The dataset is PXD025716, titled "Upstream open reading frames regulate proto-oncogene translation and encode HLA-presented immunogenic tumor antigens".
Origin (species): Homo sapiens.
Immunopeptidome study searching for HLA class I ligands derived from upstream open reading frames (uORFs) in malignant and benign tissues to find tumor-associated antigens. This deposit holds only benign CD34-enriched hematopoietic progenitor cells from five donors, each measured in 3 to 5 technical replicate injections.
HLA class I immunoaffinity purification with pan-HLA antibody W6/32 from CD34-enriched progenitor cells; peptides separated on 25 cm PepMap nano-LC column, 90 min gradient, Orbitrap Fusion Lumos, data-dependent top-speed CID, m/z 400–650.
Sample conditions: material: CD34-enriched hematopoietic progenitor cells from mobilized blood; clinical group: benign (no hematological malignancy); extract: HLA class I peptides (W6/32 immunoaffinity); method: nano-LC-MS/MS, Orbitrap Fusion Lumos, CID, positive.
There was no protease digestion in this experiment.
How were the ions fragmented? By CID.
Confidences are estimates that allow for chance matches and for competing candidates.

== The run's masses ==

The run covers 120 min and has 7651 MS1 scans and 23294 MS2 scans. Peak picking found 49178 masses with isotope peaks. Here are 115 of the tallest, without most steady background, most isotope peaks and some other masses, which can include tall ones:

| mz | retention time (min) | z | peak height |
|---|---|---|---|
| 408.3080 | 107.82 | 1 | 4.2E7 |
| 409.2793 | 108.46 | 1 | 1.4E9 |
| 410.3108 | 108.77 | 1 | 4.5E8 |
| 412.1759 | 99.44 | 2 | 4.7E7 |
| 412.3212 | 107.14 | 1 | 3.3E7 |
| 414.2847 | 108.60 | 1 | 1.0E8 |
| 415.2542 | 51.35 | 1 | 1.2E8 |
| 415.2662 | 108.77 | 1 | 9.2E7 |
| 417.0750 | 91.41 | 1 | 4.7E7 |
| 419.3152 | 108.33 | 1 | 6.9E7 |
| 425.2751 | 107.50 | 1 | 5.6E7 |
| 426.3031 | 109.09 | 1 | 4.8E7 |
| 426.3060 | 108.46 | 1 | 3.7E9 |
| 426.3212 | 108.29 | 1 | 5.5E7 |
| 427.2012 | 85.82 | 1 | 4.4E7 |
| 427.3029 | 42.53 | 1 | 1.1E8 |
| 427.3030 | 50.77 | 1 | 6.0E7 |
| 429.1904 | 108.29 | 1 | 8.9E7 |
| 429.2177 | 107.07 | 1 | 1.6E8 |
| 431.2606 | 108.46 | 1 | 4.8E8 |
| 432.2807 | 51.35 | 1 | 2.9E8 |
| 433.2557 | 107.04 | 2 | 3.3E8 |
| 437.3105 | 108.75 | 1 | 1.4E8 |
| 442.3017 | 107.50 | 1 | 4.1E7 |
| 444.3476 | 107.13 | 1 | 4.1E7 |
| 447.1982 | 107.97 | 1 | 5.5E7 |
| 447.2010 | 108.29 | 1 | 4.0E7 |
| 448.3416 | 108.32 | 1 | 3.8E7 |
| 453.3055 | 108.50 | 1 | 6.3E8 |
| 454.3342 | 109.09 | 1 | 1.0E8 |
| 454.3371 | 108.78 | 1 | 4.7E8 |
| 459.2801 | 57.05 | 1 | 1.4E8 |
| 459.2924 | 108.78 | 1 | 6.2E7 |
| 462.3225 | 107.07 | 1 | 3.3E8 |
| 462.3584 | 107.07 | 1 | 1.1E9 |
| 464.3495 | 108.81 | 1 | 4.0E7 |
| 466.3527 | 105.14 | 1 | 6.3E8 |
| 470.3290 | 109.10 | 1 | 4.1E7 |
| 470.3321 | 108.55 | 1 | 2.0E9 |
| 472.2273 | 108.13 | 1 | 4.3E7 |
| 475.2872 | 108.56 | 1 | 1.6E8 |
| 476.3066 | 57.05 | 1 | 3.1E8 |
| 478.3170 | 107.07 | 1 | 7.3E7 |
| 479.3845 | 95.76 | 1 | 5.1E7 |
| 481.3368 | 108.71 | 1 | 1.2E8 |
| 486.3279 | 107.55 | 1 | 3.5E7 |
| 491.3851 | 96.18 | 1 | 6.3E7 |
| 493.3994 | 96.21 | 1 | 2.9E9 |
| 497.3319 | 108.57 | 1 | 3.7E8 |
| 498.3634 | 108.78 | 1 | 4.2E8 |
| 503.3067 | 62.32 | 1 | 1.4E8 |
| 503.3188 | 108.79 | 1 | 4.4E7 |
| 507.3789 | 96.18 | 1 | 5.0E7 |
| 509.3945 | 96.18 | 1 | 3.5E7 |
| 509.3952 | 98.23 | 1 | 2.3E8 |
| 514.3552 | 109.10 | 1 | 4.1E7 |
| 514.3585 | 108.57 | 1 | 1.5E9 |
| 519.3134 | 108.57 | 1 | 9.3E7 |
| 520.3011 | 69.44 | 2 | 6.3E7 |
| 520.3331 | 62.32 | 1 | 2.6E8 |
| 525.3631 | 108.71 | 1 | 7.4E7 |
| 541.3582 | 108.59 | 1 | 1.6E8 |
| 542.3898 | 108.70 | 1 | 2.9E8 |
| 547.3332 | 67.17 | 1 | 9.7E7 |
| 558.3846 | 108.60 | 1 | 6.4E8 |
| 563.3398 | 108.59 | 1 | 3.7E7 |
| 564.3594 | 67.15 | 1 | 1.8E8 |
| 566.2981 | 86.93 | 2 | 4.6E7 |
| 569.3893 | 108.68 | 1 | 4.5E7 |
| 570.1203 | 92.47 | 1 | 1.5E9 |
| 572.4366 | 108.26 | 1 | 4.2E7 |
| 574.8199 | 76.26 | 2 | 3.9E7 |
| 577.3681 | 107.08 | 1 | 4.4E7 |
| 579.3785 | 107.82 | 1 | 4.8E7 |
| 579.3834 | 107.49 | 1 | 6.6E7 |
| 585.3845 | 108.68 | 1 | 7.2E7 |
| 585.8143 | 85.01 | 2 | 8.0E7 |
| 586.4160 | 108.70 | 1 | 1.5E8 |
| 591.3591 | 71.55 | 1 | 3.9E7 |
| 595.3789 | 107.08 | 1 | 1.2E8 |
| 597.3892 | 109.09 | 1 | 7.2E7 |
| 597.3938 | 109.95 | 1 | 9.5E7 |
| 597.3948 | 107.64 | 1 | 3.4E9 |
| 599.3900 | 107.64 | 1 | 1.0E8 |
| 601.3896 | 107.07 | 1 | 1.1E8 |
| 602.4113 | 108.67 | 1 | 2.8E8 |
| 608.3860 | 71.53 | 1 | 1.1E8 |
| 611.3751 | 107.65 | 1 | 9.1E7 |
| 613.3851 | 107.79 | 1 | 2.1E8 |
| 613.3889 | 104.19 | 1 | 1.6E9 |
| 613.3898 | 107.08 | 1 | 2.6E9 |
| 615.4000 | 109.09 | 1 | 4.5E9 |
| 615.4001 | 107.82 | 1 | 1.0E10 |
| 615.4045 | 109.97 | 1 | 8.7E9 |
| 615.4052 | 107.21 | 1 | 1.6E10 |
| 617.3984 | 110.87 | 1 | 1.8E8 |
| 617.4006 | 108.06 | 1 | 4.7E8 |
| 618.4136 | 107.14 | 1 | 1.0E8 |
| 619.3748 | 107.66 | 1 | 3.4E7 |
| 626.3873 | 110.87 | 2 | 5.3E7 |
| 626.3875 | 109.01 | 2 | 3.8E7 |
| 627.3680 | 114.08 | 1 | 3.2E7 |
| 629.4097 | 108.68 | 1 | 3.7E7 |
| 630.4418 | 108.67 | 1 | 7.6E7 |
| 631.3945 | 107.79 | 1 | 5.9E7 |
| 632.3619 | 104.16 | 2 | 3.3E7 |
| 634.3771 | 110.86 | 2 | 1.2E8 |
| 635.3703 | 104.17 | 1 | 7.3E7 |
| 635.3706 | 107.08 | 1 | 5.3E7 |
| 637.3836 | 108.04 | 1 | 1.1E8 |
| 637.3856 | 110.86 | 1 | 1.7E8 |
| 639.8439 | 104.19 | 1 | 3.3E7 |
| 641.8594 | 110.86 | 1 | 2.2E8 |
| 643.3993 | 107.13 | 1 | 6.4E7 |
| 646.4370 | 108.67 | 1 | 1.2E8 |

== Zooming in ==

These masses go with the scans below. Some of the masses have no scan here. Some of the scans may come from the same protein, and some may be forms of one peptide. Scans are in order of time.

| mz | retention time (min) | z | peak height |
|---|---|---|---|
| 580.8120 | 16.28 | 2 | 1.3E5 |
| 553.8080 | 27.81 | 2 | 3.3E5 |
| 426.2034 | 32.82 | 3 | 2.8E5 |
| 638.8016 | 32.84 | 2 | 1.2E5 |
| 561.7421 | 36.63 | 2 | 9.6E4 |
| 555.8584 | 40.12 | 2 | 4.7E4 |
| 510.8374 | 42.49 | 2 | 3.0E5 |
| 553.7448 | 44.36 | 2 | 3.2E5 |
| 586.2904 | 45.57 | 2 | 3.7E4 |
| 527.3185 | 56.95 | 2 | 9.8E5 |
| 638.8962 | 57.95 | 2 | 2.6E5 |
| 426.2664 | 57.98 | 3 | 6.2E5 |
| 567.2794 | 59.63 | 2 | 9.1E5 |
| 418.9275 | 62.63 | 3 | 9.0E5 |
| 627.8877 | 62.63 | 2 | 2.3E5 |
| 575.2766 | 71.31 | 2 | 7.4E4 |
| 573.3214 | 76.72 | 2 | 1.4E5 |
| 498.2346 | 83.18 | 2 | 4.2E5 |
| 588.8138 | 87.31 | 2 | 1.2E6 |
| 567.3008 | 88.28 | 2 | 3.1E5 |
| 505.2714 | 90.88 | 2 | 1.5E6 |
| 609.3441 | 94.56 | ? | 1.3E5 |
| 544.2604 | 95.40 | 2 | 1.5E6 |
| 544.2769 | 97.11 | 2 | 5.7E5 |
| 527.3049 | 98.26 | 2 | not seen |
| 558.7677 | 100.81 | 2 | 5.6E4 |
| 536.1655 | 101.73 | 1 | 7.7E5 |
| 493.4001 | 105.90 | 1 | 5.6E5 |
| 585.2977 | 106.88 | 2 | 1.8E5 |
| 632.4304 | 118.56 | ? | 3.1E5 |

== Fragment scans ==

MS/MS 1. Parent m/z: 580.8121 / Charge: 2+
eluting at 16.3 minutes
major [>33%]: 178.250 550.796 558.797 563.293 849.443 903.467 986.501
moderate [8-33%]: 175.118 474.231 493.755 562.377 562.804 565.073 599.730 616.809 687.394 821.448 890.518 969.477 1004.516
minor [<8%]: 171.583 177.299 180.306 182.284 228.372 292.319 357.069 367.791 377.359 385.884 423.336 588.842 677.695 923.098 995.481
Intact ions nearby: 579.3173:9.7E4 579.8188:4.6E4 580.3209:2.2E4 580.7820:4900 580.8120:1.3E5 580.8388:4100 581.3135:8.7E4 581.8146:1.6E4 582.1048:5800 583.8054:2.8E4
Peak labels: 986.501 -> b8+ | 849.443 -> b7+ | 903.467 -> y7+ | 1004.516 -> y8+ | 687.394 -> y5+ | 175.118 -> y1+ | 474.231 -> b4+ | 969.477 -> b8-NH3+ | 821.448 -> a7+ | 493.755 -> b8++
Leading candidate: RTSEIYVHR (0.99)

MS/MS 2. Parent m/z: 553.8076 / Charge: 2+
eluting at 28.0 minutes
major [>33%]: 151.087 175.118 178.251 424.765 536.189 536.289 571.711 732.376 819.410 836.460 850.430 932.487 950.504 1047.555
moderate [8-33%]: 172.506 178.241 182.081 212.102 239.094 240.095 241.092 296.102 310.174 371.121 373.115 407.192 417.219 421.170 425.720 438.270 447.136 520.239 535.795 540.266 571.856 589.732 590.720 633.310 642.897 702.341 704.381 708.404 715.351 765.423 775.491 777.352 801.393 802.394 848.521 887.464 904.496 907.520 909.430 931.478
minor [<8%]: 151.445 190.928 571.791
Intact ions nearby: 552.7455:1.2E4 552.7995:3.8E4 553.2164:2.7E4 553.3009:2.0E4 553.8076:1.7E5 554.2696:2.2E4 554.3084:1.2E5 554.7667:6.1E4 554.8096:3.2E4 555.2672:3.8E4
Peak labels: 950.504 -> y9+ | 932.487 -> b9+ | 836.460 -> y8+ | 732.376 -> b7+ | 819.410 -> b8+ | 175.118 -> y1+ | 904.496 -> a9+ | 765.423 -> y7+ | 704.381 -> a7+ | 715.351 -> b7-NH3+ | 633.310 -> b6+ | 801.393 -> b8-H2O+ | 708.404 -> y6+
Leading candidate: RNAGYAVSLR (0.99)

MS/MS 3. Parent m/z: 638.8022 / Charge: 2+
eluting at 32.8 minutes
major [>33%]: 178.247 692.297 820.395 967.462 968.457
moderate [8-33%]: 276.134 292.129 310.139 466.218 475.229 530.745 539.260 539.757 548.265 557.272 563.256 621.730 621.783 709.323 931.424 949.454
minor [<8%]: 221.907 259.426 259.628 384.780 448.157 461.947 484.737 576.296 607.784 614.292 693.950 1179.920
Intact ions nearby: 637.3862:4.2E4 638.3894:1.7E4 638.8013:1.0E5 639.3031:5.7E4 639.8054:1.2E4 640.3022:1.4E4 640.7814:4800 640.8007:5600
Peak labels: 820.395 -> b6+ | 692.297 -> b5+ | 968.457 -> b7+ 13C | 967.462 -> b7+ | 292.129 -> y2-H2O+ | 949.454 -> b7-H2O+ | 539.757 -> b8-H2O++ 13C | 475.229 -> b7-H2O++ | 539.260 -> b8-H2O++ | 548.265 -> b8++ | 310.139 -> y2+ | 563.256 -> b4+
Leading candidate: REYNEKFQY (0.99)

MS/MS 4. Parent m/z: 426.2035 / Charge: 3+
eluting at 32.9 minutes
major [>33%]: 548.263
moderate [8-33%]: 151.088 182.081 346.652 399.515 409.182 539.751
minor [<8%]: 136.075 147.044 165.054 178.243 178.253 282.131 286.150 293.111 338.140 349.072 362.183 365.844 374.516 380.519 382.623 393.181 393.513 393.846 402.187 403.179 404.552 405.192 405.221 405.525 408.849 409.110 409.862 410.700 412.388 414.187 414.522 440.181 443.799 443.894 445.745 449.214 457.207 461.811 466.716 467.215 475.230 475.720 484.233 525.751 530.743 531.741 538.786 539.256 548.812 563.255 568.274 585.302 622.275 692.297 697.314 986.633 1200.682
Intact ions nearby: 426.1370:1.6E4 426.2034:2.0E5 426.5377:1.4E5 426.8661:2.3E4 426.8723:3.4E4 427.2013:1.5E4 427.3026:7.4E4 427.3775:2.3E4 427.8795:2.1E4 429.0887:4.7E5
Same neutral mass as scan 3, in a different charge state and at about the same time. Shared peaks include scan 3's b4+, b5+ and b8++.
Peak labels: 548.263 -> b8++ | 182.081 -> y1+ | 539.751 -> b8-NH3++ | 346.652 -> b5++ | 568.274 -> y4-NH3+ | 585.302 -> y4+ | 449.214 -> b3+ | 136.075 -> Y immonium | 692.297 -> b5+ | 484.233 -> b7++ | 338.140 -> b5-NH3++ | 563.255 -> b4+ | 293.111 -> y2-NH3+ | 410.700 -> b6++ | 402.187 -> b6-NH3++ | 440.181 -> y3-NH3+ | 286.150 -> b2+ | 282.131 -> b4++ | 475.720 -> b7-NH3++ | 539.256 -> b8-H2O++ | 697.314 -> y5-NH3+ | 457.207 -> y3+ | 475.230 -> b7-H2O++
Leading candidate: REYNEKFQY (0.99)

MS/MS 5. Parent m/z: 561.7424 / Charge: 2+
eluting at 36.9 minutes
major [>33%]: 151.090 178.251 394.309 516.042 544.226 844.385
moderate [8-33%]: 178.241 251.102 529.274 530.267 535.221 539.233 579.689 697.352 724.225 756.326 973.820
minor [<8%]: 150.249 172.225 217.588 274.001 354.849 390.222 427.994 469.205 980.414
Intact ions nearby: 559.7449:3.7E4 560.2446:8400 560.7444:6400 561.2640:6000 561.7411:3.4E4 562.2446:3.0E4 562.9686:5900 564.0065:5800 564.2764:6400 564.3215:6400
Peak labels: 844.385 -> y7+ | 756.326 -> b6+ | 697.352 -> y6+ | 251.102 -> a2+
Leading candidate: DYM[+15.9949]KTTSNF (0.90)

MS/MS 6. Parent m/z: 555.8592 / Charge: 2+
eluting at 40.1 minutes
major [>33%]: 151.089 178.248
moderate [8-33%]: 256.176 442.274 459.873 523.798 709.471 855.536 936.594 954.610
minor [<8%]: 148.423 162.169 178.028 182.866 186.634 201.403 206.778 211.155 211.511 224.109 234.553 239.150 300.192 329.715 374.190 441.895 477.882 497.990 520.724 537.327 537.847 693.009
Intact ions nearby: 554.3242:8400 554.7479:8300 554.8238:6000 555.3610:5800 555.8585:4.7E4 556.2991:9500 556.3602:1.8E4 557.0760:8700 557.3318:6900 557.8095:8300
Peak labels: 256.176 -> b2+ | 954.610 -> y8+ | 709.471 -> b6+ | 855.536 -> y7+ | 936.594 -> b8+ | 239.150 -> b2-NH3+
Leading candidate: RVIQIVINR (0.90)

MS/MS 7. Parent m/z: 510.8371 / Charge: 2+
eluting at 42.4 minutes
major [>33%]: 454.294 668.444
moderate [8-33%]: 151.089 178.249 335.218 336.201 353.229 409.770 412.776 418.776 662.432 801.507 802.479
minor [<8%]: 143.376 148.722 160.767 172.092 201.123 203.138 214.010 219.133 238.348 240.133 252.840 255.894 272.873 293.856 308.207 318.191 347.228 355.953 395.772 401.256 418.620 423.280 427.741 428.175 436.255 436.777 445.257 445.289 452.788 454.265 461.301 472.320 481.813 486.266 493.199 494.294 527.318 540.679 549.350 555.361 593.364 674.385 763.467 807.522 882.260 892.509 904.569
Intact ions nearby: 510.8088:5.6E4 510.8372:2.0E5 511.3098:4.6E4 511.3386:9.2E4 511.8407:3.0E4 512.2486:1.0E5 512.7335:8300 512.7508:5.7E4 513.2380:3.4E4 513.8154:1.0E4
Peak labels: 668.444 -> y6+ | 409.770 -> b7++ | 335.218 -> b3-H2O+ | 412.776 -> y7++ | 662.432 -> b6+ | 353.229 -> b3+ | 801.507 -> b7-NH3+ | 336.201 -> b3-NH3+ | 549.350 -> b5+ | 452.788 -> y8-NH3++ | 461.301 -> y8++ | 807.522 -> y7-NH3+ | 445.289 -> b8++ | 436.777 -> b8-NH3++ | 401.256 -> b7-NH3++ | 203.138 -> y2+ | 904.569 -> y8-NH3+ | 472.320 -> y4+
Leading candidate: VPRPVLRAL (0.99)

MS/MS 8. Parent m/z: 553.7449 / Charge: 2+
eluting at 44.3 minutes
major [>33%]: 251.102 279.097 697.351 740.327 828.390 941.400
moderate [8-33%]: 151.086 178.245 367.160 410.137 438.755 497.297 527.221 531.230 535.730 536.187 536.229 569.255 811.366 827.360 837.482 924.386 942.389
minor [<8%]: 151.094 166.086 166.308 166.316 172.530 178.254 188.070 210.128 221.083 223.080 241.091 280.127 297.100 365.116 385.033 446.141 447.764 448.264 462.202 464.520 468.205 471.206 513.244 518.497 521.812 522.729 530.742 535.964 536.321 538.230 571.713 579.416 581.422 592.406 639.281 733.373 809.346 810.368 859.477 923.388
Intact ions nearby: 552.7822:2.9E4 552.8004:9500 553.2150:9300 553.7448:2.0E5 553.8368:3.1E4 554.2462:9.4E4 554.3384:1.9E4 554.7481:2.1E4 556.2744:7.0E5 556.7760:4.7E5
Compared with scan 5, this peptide measures about 15.99 Da lighter. Recurring here: that scan's y6+. Shifted by that mass: scan 5's b6+ to 740.327, y7+ to 828.390.
Peak labels: 828.390 -> y7+ | 251.102 -> a2+ | 697.351 -> y6+ | 279.097 -> b2+ | 941.400 -> b8+ | 740.327 -> b6+ | 410.137 -> b3+ | 569.255 -> y5+ | 367.160 -> y3+ | 811.366 -> y7-NH3+ | 827.360 -> b7+ | 538.230 -> b4+ | 280.127 -> y2+ | 166.086 -> y1+ | 471.206 -> b8++ | 923.388 -> b8-H2O+ | 639.281 -> b5+ | 468.205 -> y4+ | 809.346 -> b7-H2O+ | 462.202 -> b8-H2O++
Leading candidate: DYMKTTSNF (0.99)

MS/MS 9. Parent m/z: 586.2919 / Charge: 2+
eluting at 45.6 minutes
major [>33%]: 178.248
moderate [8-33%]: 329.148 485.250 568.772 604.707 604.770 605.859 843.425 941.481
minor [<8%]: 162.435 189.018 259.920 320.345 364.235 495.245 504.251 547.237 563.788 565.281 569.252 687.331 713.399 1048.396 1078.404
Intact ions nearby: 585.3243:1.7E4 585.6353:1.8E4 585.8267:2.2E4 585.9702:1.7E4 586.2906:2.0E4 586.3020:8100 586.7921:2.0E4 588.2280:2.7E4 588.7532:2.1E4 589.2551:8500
Peak labels: 485.250 -> y3+ | 941.481 -> y7+ | 843.425 -> b7+ | 329.148 -> y2+ | 687.331 -> b6+ | 495.245 -> b8-NH3++
Leading candidate: TESQQIRYF (0.75) / something unlisted (0.25)

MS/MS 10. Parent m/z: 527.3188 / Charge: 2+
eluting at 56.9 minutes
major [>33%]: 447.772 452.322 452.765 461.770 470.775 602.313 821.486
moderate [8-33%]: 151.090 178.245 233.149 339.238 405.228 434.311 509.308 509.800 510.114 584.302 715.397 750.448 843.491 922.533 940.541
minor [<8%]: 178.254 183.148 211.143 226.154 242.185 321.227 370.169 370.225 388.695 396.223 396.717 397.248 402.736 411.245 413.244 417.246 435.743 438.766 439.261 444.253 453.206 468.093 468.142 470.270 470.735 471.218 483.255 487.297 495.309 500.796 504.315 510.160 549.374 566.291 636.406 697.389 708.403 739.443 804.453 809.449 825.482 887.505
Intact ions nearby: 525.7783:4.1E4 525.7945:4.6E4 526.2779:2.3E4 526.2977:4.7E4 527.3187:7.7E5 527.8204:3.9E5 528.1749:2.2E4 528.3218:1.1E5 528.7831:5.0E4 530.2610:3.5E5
Peak labels: 461.770 -> b9++ | 470.775 -> y9++ | 452.322 -> b4+ | 602.313 -> y6+ | 821.486 -> b8+ | 452.765 -> b9-H2O++ | 843.491 -> y8+ | 233.149 -> y2+ | 339.238 -> b3+ | 584.302 -> y6-H2O+ | 715.397 -> y7+ | 922.533 -> b9+ | 750.448 -> b7+ | 940.541 -> y9+ | 434.311 -> b4-H2O+ | 413.244 -> y8-H2O++ | 697.389 -> y7-H2O+ | 411.245 -> b8++ | 825.482 -> y8-H2O+ | 226.154 -> int(PK) | 471.218 -> int(PSNAT) | 549.374 -> b5+ | 211.143 -> b2+ | 402.736 -> b8-NH3++ | 636.406 -> b6+ | 370.169 -> int(PSNA) | 242.185 -> int(KI) | 183.148 -> a2+ | 321.227 -> b3-H2O+ | 804.453 -> b8-NH3+
Leading candidate: LPKIPSNATL (0.99)

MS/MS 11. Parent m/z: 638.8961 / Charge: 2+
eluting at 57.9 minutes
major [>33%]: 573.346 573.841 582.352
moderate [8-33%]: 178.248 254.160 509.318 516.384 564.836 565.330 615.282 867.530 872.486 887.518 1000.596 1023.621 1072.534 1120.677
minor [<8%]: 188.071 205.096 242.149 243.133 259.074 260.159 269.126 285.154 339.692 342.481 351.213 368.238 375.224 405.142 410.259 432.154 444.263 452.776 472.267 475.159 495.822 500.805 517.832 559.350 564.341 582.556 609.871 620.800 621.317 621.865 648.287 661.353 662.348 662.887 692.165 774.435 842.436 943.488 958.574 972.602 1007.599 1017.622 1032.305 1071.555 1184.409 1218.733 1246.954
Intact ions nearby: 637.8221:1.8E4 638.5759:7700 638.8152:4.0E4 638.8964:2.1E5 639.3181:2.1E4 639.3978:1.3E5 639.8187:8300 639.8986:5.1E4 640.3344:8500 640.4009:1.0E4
Peak labels: 573.346 -> b10++ | 509.318 -> b9++ | 1023.621 -> y9+ | 887.518 -> b8-NH3+ | 1120.677 -> y10+ | 254.160 -> b2+ | 867.530 -> y8+ | 1000.596 -> b9-NH3+ | 564.836 -> b10-NH3++ | 452.776 -> b8++ | 774.435 -> b7-NH3+ | 444.263 -> b8-NH3++ | 500.805 -> b9-NH3++ | 1017.622 -> b9+ | 242.149 -> y2-H2O+ | 351.213 -> int(PRP) | 661.353 -> b6-NH3+ | 410.259 -> b3+ | 243.133 -> y2-NH3+ | 339.692 -> b6++ | 269.126 -> int(PGN) | 260.159 -> y2+ | 285.154 -> int(GNI)
Leading candidate: RPRPGNILLQL (0.99)
Another precursor seems to contribute: M[+15.9949]EQPIKVTEW (2+), giving 205.096 -> y1+ | 405.142 -> b3+ | 615.282 -> b5+ | 662.348 -> y5+ | 842.436 -> b7+ | 872.486 -> y7+ | 943.488 -> b8+ | 1072.534 -> b9+

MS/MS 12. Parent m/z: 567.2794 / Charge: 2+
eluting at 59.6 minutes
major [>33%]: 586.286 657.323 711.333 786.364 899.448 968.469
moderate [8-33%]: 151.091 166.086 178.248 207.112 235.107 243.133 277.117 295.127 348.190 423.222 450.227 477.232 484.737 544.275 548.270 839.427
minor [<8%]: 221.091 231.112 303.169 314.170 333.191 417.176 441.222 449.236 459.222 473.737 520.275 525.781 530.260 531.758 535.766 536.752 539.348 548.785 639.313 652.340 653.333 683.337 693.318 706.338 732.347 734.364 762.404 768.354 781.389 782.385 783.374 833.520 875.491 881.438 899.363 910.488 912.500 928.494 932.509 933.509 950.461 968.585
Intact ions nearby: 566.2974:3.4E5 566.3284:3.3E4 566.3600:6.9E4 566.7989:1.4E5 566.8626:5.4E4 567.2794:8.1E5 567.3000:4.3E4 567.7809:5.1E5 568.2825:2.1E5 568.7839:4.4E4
Peak labels: 968.469 -> b8+ | 786.364 -> y6+ | 899.448 -> y7+ | 657.323 -> y5+ | 586.286 -> y4+ | 711.333 -> b6+ | 839.427 -> b7+ | 207.112 -> a2+ | 423.222 -> y3+ | 548.270 -> b5+ | 277.117 -> y2-H2O+ | 235.107 -> b2+ | 348.190 -> b3+ | 477.232 -> b4+ | 450.227 -> y7++ | 484.737 -> b8++ | 166.086 -> y1+ | 295.127 -> y2+ | 243.133 -> int(LE) | 314.170 -> int(LEA) | 768.354 -> y6-H2O+ | 449.236 -> a4+ | 683.337 -> a6+ | 520.275 -> a5+ | 530.260 -> b5-H2O+ | 950.461 -> b8-H2O+ | 459.222 -> b4-H2O+ | 441.222 -> y7-H2O++ | 881.438 -> y7-H2O+ | 693.318 -> b6-H2O+ | 531.758 -> y8++ | 639.313 -> y5-H2O+
Leading candidate: AYLEAYKEF (0.99)

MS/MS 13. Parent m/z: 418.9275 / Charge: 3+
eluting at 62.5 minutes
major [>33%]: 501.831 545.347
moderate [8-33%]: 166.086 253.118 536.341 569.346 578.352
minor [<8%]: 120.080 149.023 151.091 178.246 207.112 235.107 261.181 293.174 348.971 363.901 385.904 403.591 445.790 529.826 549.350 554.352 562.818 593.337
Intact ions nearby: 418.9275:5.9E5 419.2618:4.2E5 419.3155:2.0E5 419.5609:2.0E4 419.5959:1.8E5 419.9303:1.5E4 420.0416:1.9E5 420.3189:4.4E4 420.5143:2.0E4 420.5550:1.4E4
Compared with scan 7, the neutral mass is about 234.10 Da heavier. The peaks in common include scan 7's b5+. Moved by the same mass, divided by the ion's charge: that scan's y7++ to 529.826 (y9++ here), y8++ to 578.352 (y10++ here).
Peak labels: 545.347 -> b10++ | 501.831 -> b9++ | 578.352 -> y10++ | 253.118 -> y2+ | 536.341 -> b10-H2O++ | 166.086 -> y1+ | 569.346 -> y10-H2O++ | 120.080 -> F immonium | 235.107 -> y2-H2O+ | 529.826 -> y9++ | 593.337 -> y5+ | 385.904 -> y10+++ | 549.350 -> b5+
Leading candidate: VPRPVLRALSF (0.99)

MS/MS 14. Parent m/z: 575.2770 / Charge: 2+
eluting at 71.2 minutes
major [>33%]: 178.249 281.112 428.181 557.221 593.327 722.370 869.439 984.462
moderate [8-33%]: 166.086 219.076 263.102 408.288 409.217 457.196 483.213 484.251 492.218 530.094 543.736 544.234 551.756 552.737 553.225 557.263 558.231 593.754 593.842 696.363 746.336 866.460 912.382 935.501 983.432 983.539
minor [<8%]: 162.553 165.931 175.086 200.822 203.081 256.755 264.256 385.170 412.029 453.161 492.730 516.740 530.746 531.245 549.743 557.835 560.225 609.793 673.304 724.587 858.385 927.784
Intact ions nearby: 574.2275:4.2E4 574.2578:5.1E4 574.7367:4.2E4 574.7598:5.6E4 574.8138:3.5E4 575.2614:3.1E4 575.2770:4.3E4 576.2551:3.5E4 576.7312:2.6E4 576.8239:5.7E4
Peak labels: 984.462 -> b8+ | 722.370 -> b6+ | 869.439 -> b7+ | 593.327 -> b5+ | 557.221 -> y4+ | 281.112 -> y2+ | 428.181 -> y3+ | 263.102 -> y2-H2O+ | 166.086 -> y1+ | 858.385 -> y7+ | 492.730 -> b8++
Leading candidate: KYSTIEFDF (0.99)

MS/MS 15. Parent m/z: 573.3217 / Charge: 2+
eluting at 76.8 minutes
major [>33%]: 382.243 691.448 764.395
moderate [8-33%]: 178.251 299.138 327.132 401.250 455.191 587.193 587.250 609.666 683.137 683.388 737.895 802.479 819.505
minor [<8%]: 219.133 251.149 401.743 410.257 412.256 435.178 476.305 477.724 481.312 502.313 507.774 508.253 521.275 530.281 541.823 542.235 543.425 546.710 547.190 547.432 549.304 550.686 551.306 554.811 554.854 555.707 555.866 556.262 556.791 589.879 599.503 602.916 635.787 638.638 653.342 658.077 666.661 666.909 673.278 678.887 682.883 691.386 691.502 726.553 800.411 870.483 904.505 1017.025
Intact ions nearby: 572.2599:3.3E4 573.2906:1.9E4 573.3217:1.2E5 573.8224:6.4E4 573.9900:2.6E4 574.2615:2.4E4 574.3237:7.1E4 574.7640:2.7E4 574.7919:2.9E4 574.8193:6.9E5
Peak labels: 691.448 -> y6+ | 764.395 -> b6+ | 382.243 -> y3+ | 299.138 -> a2+ | 455.191 -> b3+ | 802.479 -> y7-NH3+ | 327.132 -> b2+ | 819.505 -> y7+ | 251.149 -> int(HL) | 410.257 -> y7++ | 507.774 -> b8++ | 481.312 -> y4+ | 401.743 -> y7-NH3++
Leading candidate: YYQPLVHLL (0.99)

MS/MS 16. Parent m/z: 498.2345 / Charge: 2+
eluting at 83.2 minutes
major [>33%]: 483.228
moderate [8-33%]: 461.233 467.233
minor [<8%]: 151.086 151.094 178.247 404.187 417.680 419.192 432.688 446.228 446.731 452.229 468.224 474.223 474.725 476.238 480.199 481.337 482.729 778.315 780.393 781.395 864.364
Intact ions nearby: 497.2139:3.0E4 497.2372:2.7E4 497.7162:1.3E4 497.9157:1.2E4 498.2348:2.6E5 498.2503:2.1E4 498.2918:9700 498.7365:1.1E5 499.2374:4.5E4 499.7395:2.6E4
Peak labels: no assignments
Leading candidate: no reliable match

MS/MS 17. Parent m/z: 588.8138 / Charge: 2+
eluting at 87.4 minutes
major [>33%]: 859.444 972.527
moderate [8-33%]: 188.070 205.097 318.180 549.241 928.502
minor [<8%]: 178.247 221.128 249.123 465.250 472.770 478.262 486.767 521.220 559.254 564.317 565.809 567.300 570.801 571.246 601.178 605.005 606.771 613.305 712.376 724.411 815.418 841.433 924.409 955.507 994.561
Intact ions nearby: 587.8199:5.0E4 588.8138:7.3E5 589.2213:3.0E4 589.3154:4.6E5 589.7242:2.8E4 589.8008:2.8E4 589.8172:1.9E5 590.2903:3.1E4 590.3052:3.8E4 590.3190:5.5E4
Peak labels: 972.527 -> b8+ | 859.444 -> b7+ | 205.097 -> y1+ | 318.180 -> y2+ | 928.502 -> y7+ | 712.376 -> b6+ | 486.767 -> b8++ | 221.128 -> a2+ | 815.418 -> y6+ | 613.305 -> b5+ | 249.123 -> b2+ | 955.507 -> b8-NH3+ | 564.317 -> y4+ | 465.250 -> y3+ | 841.433 -> b7-H2O+
Leading candidate: TFINHVFIW (0.99)

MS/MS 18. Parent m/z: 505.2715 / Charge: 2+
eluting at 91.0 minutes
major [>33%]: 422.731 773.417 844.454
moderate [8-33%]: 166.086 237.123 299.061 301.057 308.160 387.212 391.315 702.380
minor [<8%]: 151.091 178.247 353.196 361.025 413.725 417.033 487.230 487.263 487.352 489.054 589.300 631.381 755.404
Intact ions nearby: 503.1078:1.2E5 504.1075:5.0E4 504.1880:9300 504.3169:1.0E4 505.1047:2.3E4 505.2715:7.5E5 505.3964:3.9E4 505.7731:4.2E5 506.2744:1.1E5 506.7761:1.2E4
Peak labels: 773.417 -> b7+ | 844.454 -> b8+ | 702.380 -> b6+ | 237.123 -> y2+ | 166.086 -> y1+ | 308.160 -> y3+ | 589.300 -> b5+ | 631.381 -> y6+ | 755.404 -> b7-H2O+
Leading candidate: QYSPLLAAF (0.99)

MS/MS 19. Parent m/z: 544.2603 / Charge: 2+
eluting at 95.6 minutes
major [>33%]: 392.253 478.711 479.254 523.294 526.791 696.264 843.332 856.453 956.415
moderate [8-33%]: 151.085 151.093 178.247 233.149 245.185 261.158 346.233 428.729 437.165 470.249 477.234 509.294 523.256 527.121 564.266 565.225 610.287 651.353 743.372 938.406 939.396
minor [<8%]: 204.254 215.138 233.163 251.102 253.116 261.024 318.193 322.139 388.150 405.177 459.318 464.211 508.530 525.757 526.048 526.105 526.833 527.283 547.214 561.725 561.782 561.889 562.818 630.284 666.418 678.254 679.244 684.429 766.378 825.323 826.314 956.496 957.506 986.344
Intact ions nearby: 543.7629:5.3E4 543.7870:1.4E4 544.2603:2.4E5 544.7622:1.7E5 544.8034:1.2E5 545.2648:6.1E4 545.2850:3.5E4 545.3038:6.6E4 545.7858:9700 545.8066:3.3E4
Peak labels: 956.415 -> b8+ | 843.332 -> b7+ | 696.264 -> b6+ | 523.294 -> y4+ | 392.253 -> y3+ | 565.225 -> b5+ | 245.185 -> y2+ | 938.406 -> b8-H2O+ | 939.396 -> b8-NH3+ | 261.158 -> int(FL) | 651.353 -> y5+ | 437.165 -> b4+ | 825.323 -> b7-H2O+ | 678.254 -> b6-H2O+ | 322.139 -> b3+ | 233.163 -> int(FL-CO) | 766.378 -> y6+ | 547.214 -> b5-H2O+ | 251.102 -> b2+
Leading candidate: SYADQMFLL (0.99)

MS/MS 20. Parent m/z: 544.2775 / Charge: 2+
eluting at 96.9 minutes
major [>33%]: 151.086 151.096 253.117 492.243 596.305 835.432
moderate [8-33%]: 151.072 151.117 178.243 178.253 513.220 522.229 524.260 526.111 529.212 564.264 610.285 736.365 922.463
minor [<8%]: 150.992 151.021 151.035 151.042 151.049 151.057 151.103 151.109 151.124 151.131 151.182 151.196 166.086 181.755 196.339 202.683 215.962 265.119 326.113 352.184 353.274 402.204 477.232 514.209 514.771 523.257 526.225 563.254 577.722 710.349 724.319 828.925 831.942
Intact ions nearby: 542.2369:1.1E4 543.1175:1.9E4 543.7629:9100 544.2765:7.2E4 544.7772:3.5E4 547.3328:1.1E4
Peak labels: 835.432 -> b7+ | 253.117 -> y2+ | 596.305 -> y5+ | 492.243 -> b4+ | 922.463 -> b8+ | 736.365 -> b6+ | 166.086 -> y1+ | 710.349 -> y6+ | 352.184 -> y3+ | 265.119 -> b2+
Leading candidate: TYINPFVSF (0.99)

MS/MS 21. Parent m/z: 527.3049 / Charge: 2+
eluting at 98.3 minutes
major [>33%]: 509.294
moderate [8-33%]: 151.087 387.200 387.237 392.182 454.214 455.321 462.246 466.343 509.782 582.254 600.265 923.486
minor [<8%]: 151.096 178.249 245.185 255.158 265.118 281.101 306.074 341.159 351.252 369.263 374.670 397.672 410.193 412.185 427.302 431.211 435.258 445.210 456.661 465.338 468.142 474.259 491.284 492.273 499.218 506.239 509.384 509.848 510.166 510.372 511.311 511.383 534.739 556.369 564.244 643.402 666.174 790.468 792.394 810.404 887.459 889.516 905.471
Peak labels: 923.486 -> b8+ | 600.265 -> b5+ | 582.254 -> b5-H2O+ | 810.404 -> b7+ | 905.471 -> b8-H2O+ | 499.218 -> b4+ | 265.118 -> b2+ | 412.185 -> b3+ | 792.394 -> b7-H2O+
Leading candidate: TYFSTPLLL-[-0.9840] (0.99)

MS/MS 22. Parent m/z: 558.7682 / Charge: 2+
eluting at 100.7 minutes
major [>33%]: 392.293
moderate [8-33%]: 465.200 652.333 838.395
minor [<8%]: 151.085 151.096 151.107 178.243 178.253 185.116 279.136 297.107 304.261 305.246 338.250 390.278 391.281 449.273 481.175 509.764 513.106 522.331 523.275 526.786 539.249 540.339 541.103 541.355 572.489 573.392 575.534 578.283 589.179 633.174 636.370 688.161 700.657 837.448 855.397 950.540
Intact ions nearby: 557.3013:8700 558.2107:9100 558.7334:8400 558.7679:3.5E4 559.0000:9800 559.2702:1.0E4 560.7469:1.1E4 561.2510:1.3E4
Peak labels: 465.200 -> y4+ | 652.333 -> b5+ | 838.395 -> b7+ | 279.136 -> y2+ | 539.249 -> b4+ | 578.283 -> y5+
Leading candidate: YFDLLGELM[+15.9949] (0.90)

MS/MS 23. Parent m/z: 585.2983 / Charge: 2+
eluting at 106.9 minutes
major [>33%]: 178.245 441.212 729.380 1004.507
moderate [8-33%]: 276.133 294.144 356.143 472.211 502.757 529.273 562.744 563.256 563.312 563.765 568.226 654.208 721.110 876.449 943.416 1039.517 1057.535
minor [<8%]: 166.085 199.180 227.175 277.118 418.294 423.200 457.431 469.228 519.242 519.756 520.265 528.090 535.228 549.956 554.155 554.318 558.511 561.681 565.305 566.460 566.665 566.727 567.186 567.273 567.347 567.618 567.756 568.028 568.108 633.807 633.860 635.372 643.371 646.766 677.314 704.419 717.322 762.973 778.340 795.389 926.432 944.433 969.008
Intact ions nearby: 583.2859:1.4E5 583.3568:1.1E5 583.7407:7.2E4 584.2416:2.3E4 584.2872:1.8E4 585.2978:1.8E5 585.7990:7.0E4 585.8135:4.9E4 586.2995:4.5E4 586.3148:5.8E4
Peak labels: 729.380 -> b6+ | 441.212 -> y3+ | 1004.507 -> b8+ | 876.449 -> b7+ | 943.416 -> y7+ | 276.133 -> y2-H2O+ | 294.144 -> y2+ | 356.143 -> int(PEE) | 717.322 -> y5+ | 423.200 -> y3-H2O+ | 778.340 -> int(PEEFFQ) | 199.180 -> a2+ | 469.228 -> int(IPEE) | 227.175 -> b2+ | 277.118 -> y2-NH3+ | 166.085 -> y1+
Leading candidate: LIPEEFFQF (0.99)

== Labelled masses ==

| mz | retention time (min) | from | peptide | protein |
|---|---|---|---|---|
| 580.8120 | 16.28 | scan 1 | RTSEIYVHR | DDX24 |
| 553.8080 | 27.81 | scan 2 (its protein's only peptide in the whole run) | RNAGYAVSLR | SYNJ2BP (rests on one peptide) |
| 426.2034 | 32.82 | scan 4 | REYNEKFQY | ATP8B4 (or a close relative) |
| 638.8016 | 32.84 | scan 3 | REYNEKFQY | ATP8B4 (or a close relative) |
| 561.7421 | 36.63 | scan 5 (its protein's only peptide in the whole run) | DYM[+15.9949]KTTSNF | NEMF (rests on one peptide) |
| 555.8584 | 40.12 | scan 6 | RVIQIVINR | AP2A2 |
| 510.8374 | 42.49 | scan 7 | VPRPVLRAL | DDX24 |
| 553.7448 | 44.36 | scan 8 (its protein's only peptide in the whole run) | DYMKTTSNF | NEMF (rests on one peptide) |
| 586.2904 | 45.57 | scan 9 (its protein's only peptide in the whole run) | TESQQIRYF (uncertain) | ATP13A3, if the peptide is right (rests on one peptide) |
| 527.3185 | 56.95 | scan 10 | LPKIPSNATL | FKBP5 |
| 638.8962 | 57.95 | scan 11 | RPRPGNILLQL | TRPC4AP |
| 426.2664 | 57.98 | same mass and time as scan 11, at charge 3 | RPRPGNILLQL | TRPC4AP |
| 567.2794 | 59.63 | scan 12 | AYLEAYKEF | ETNK1 |
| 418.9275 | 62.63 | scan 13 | VPRPVLRALSF | DDX24 |
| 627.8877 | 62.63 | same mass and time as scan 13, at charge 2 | VPRPVLRALSF | DDX24 |
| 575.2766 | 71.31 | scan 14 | KYSTIEFDF | ETNK1 |
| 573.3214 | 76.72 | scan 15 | YYQPLVHLL | RASA4 (or a close relative) |
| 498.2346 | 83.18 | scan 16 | no label | - |
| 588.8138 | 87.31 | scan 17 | TFINHVFIW | ATP8B4 |
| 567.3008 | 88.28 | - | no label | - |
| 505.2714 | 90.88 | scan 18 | QYSPLLAAF | BZW1 |
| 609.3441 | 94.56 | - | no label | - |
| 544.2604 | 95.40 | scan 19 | SYADQMFLL | TRPC4AP |
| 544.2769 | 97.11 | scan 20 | TYINPFVSF | SEC24A (or a close relative) |
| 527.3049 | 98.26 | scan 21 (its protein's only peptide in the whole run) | TYFSTPLLL-[-0.9840] | MDH2 (rests on one peptide) |
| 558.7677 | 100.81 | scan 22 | YFDLLGELM[+15.9949] | TRPC4AP |
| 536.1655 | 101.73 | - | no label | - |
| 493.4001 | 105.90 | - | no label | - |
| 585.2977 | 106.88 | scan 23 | LIPEEFFQF | ATP5PB |
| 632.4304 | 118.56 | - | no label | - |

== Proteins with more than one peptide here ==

- Scans 1, 7 and 13: 3 peptides of ATP-dependent RNA helicase DDX24 (DDX24, Q9GZR7). These scans cover residues 199-209 and 666-674 of its 859 residues.
- Scans 3, 4 and 17: 2 peptides of Probable phospholipid-transporting ATPase IM (ATP8B4, Q8TF62). These scans cover residues 20-28 and 1018-1026 of its 1192 residues. 1 of the peptides could also come from a close relative.
- Scans 11, 19 and 22: 3 peptides of Short transient receptor potential channel 4-associated protein (TRPC4AP, Q8TEL6). These scans cover residues 31-41, 548-556 and 582-590 of its 797 residues.
- Scans 12 and 14: 2 peptides of Ethanolamine kinase 1 (ETNK1, Q9HBU6). These scans cover residues 372-380 and 419-427 of its 452 residues.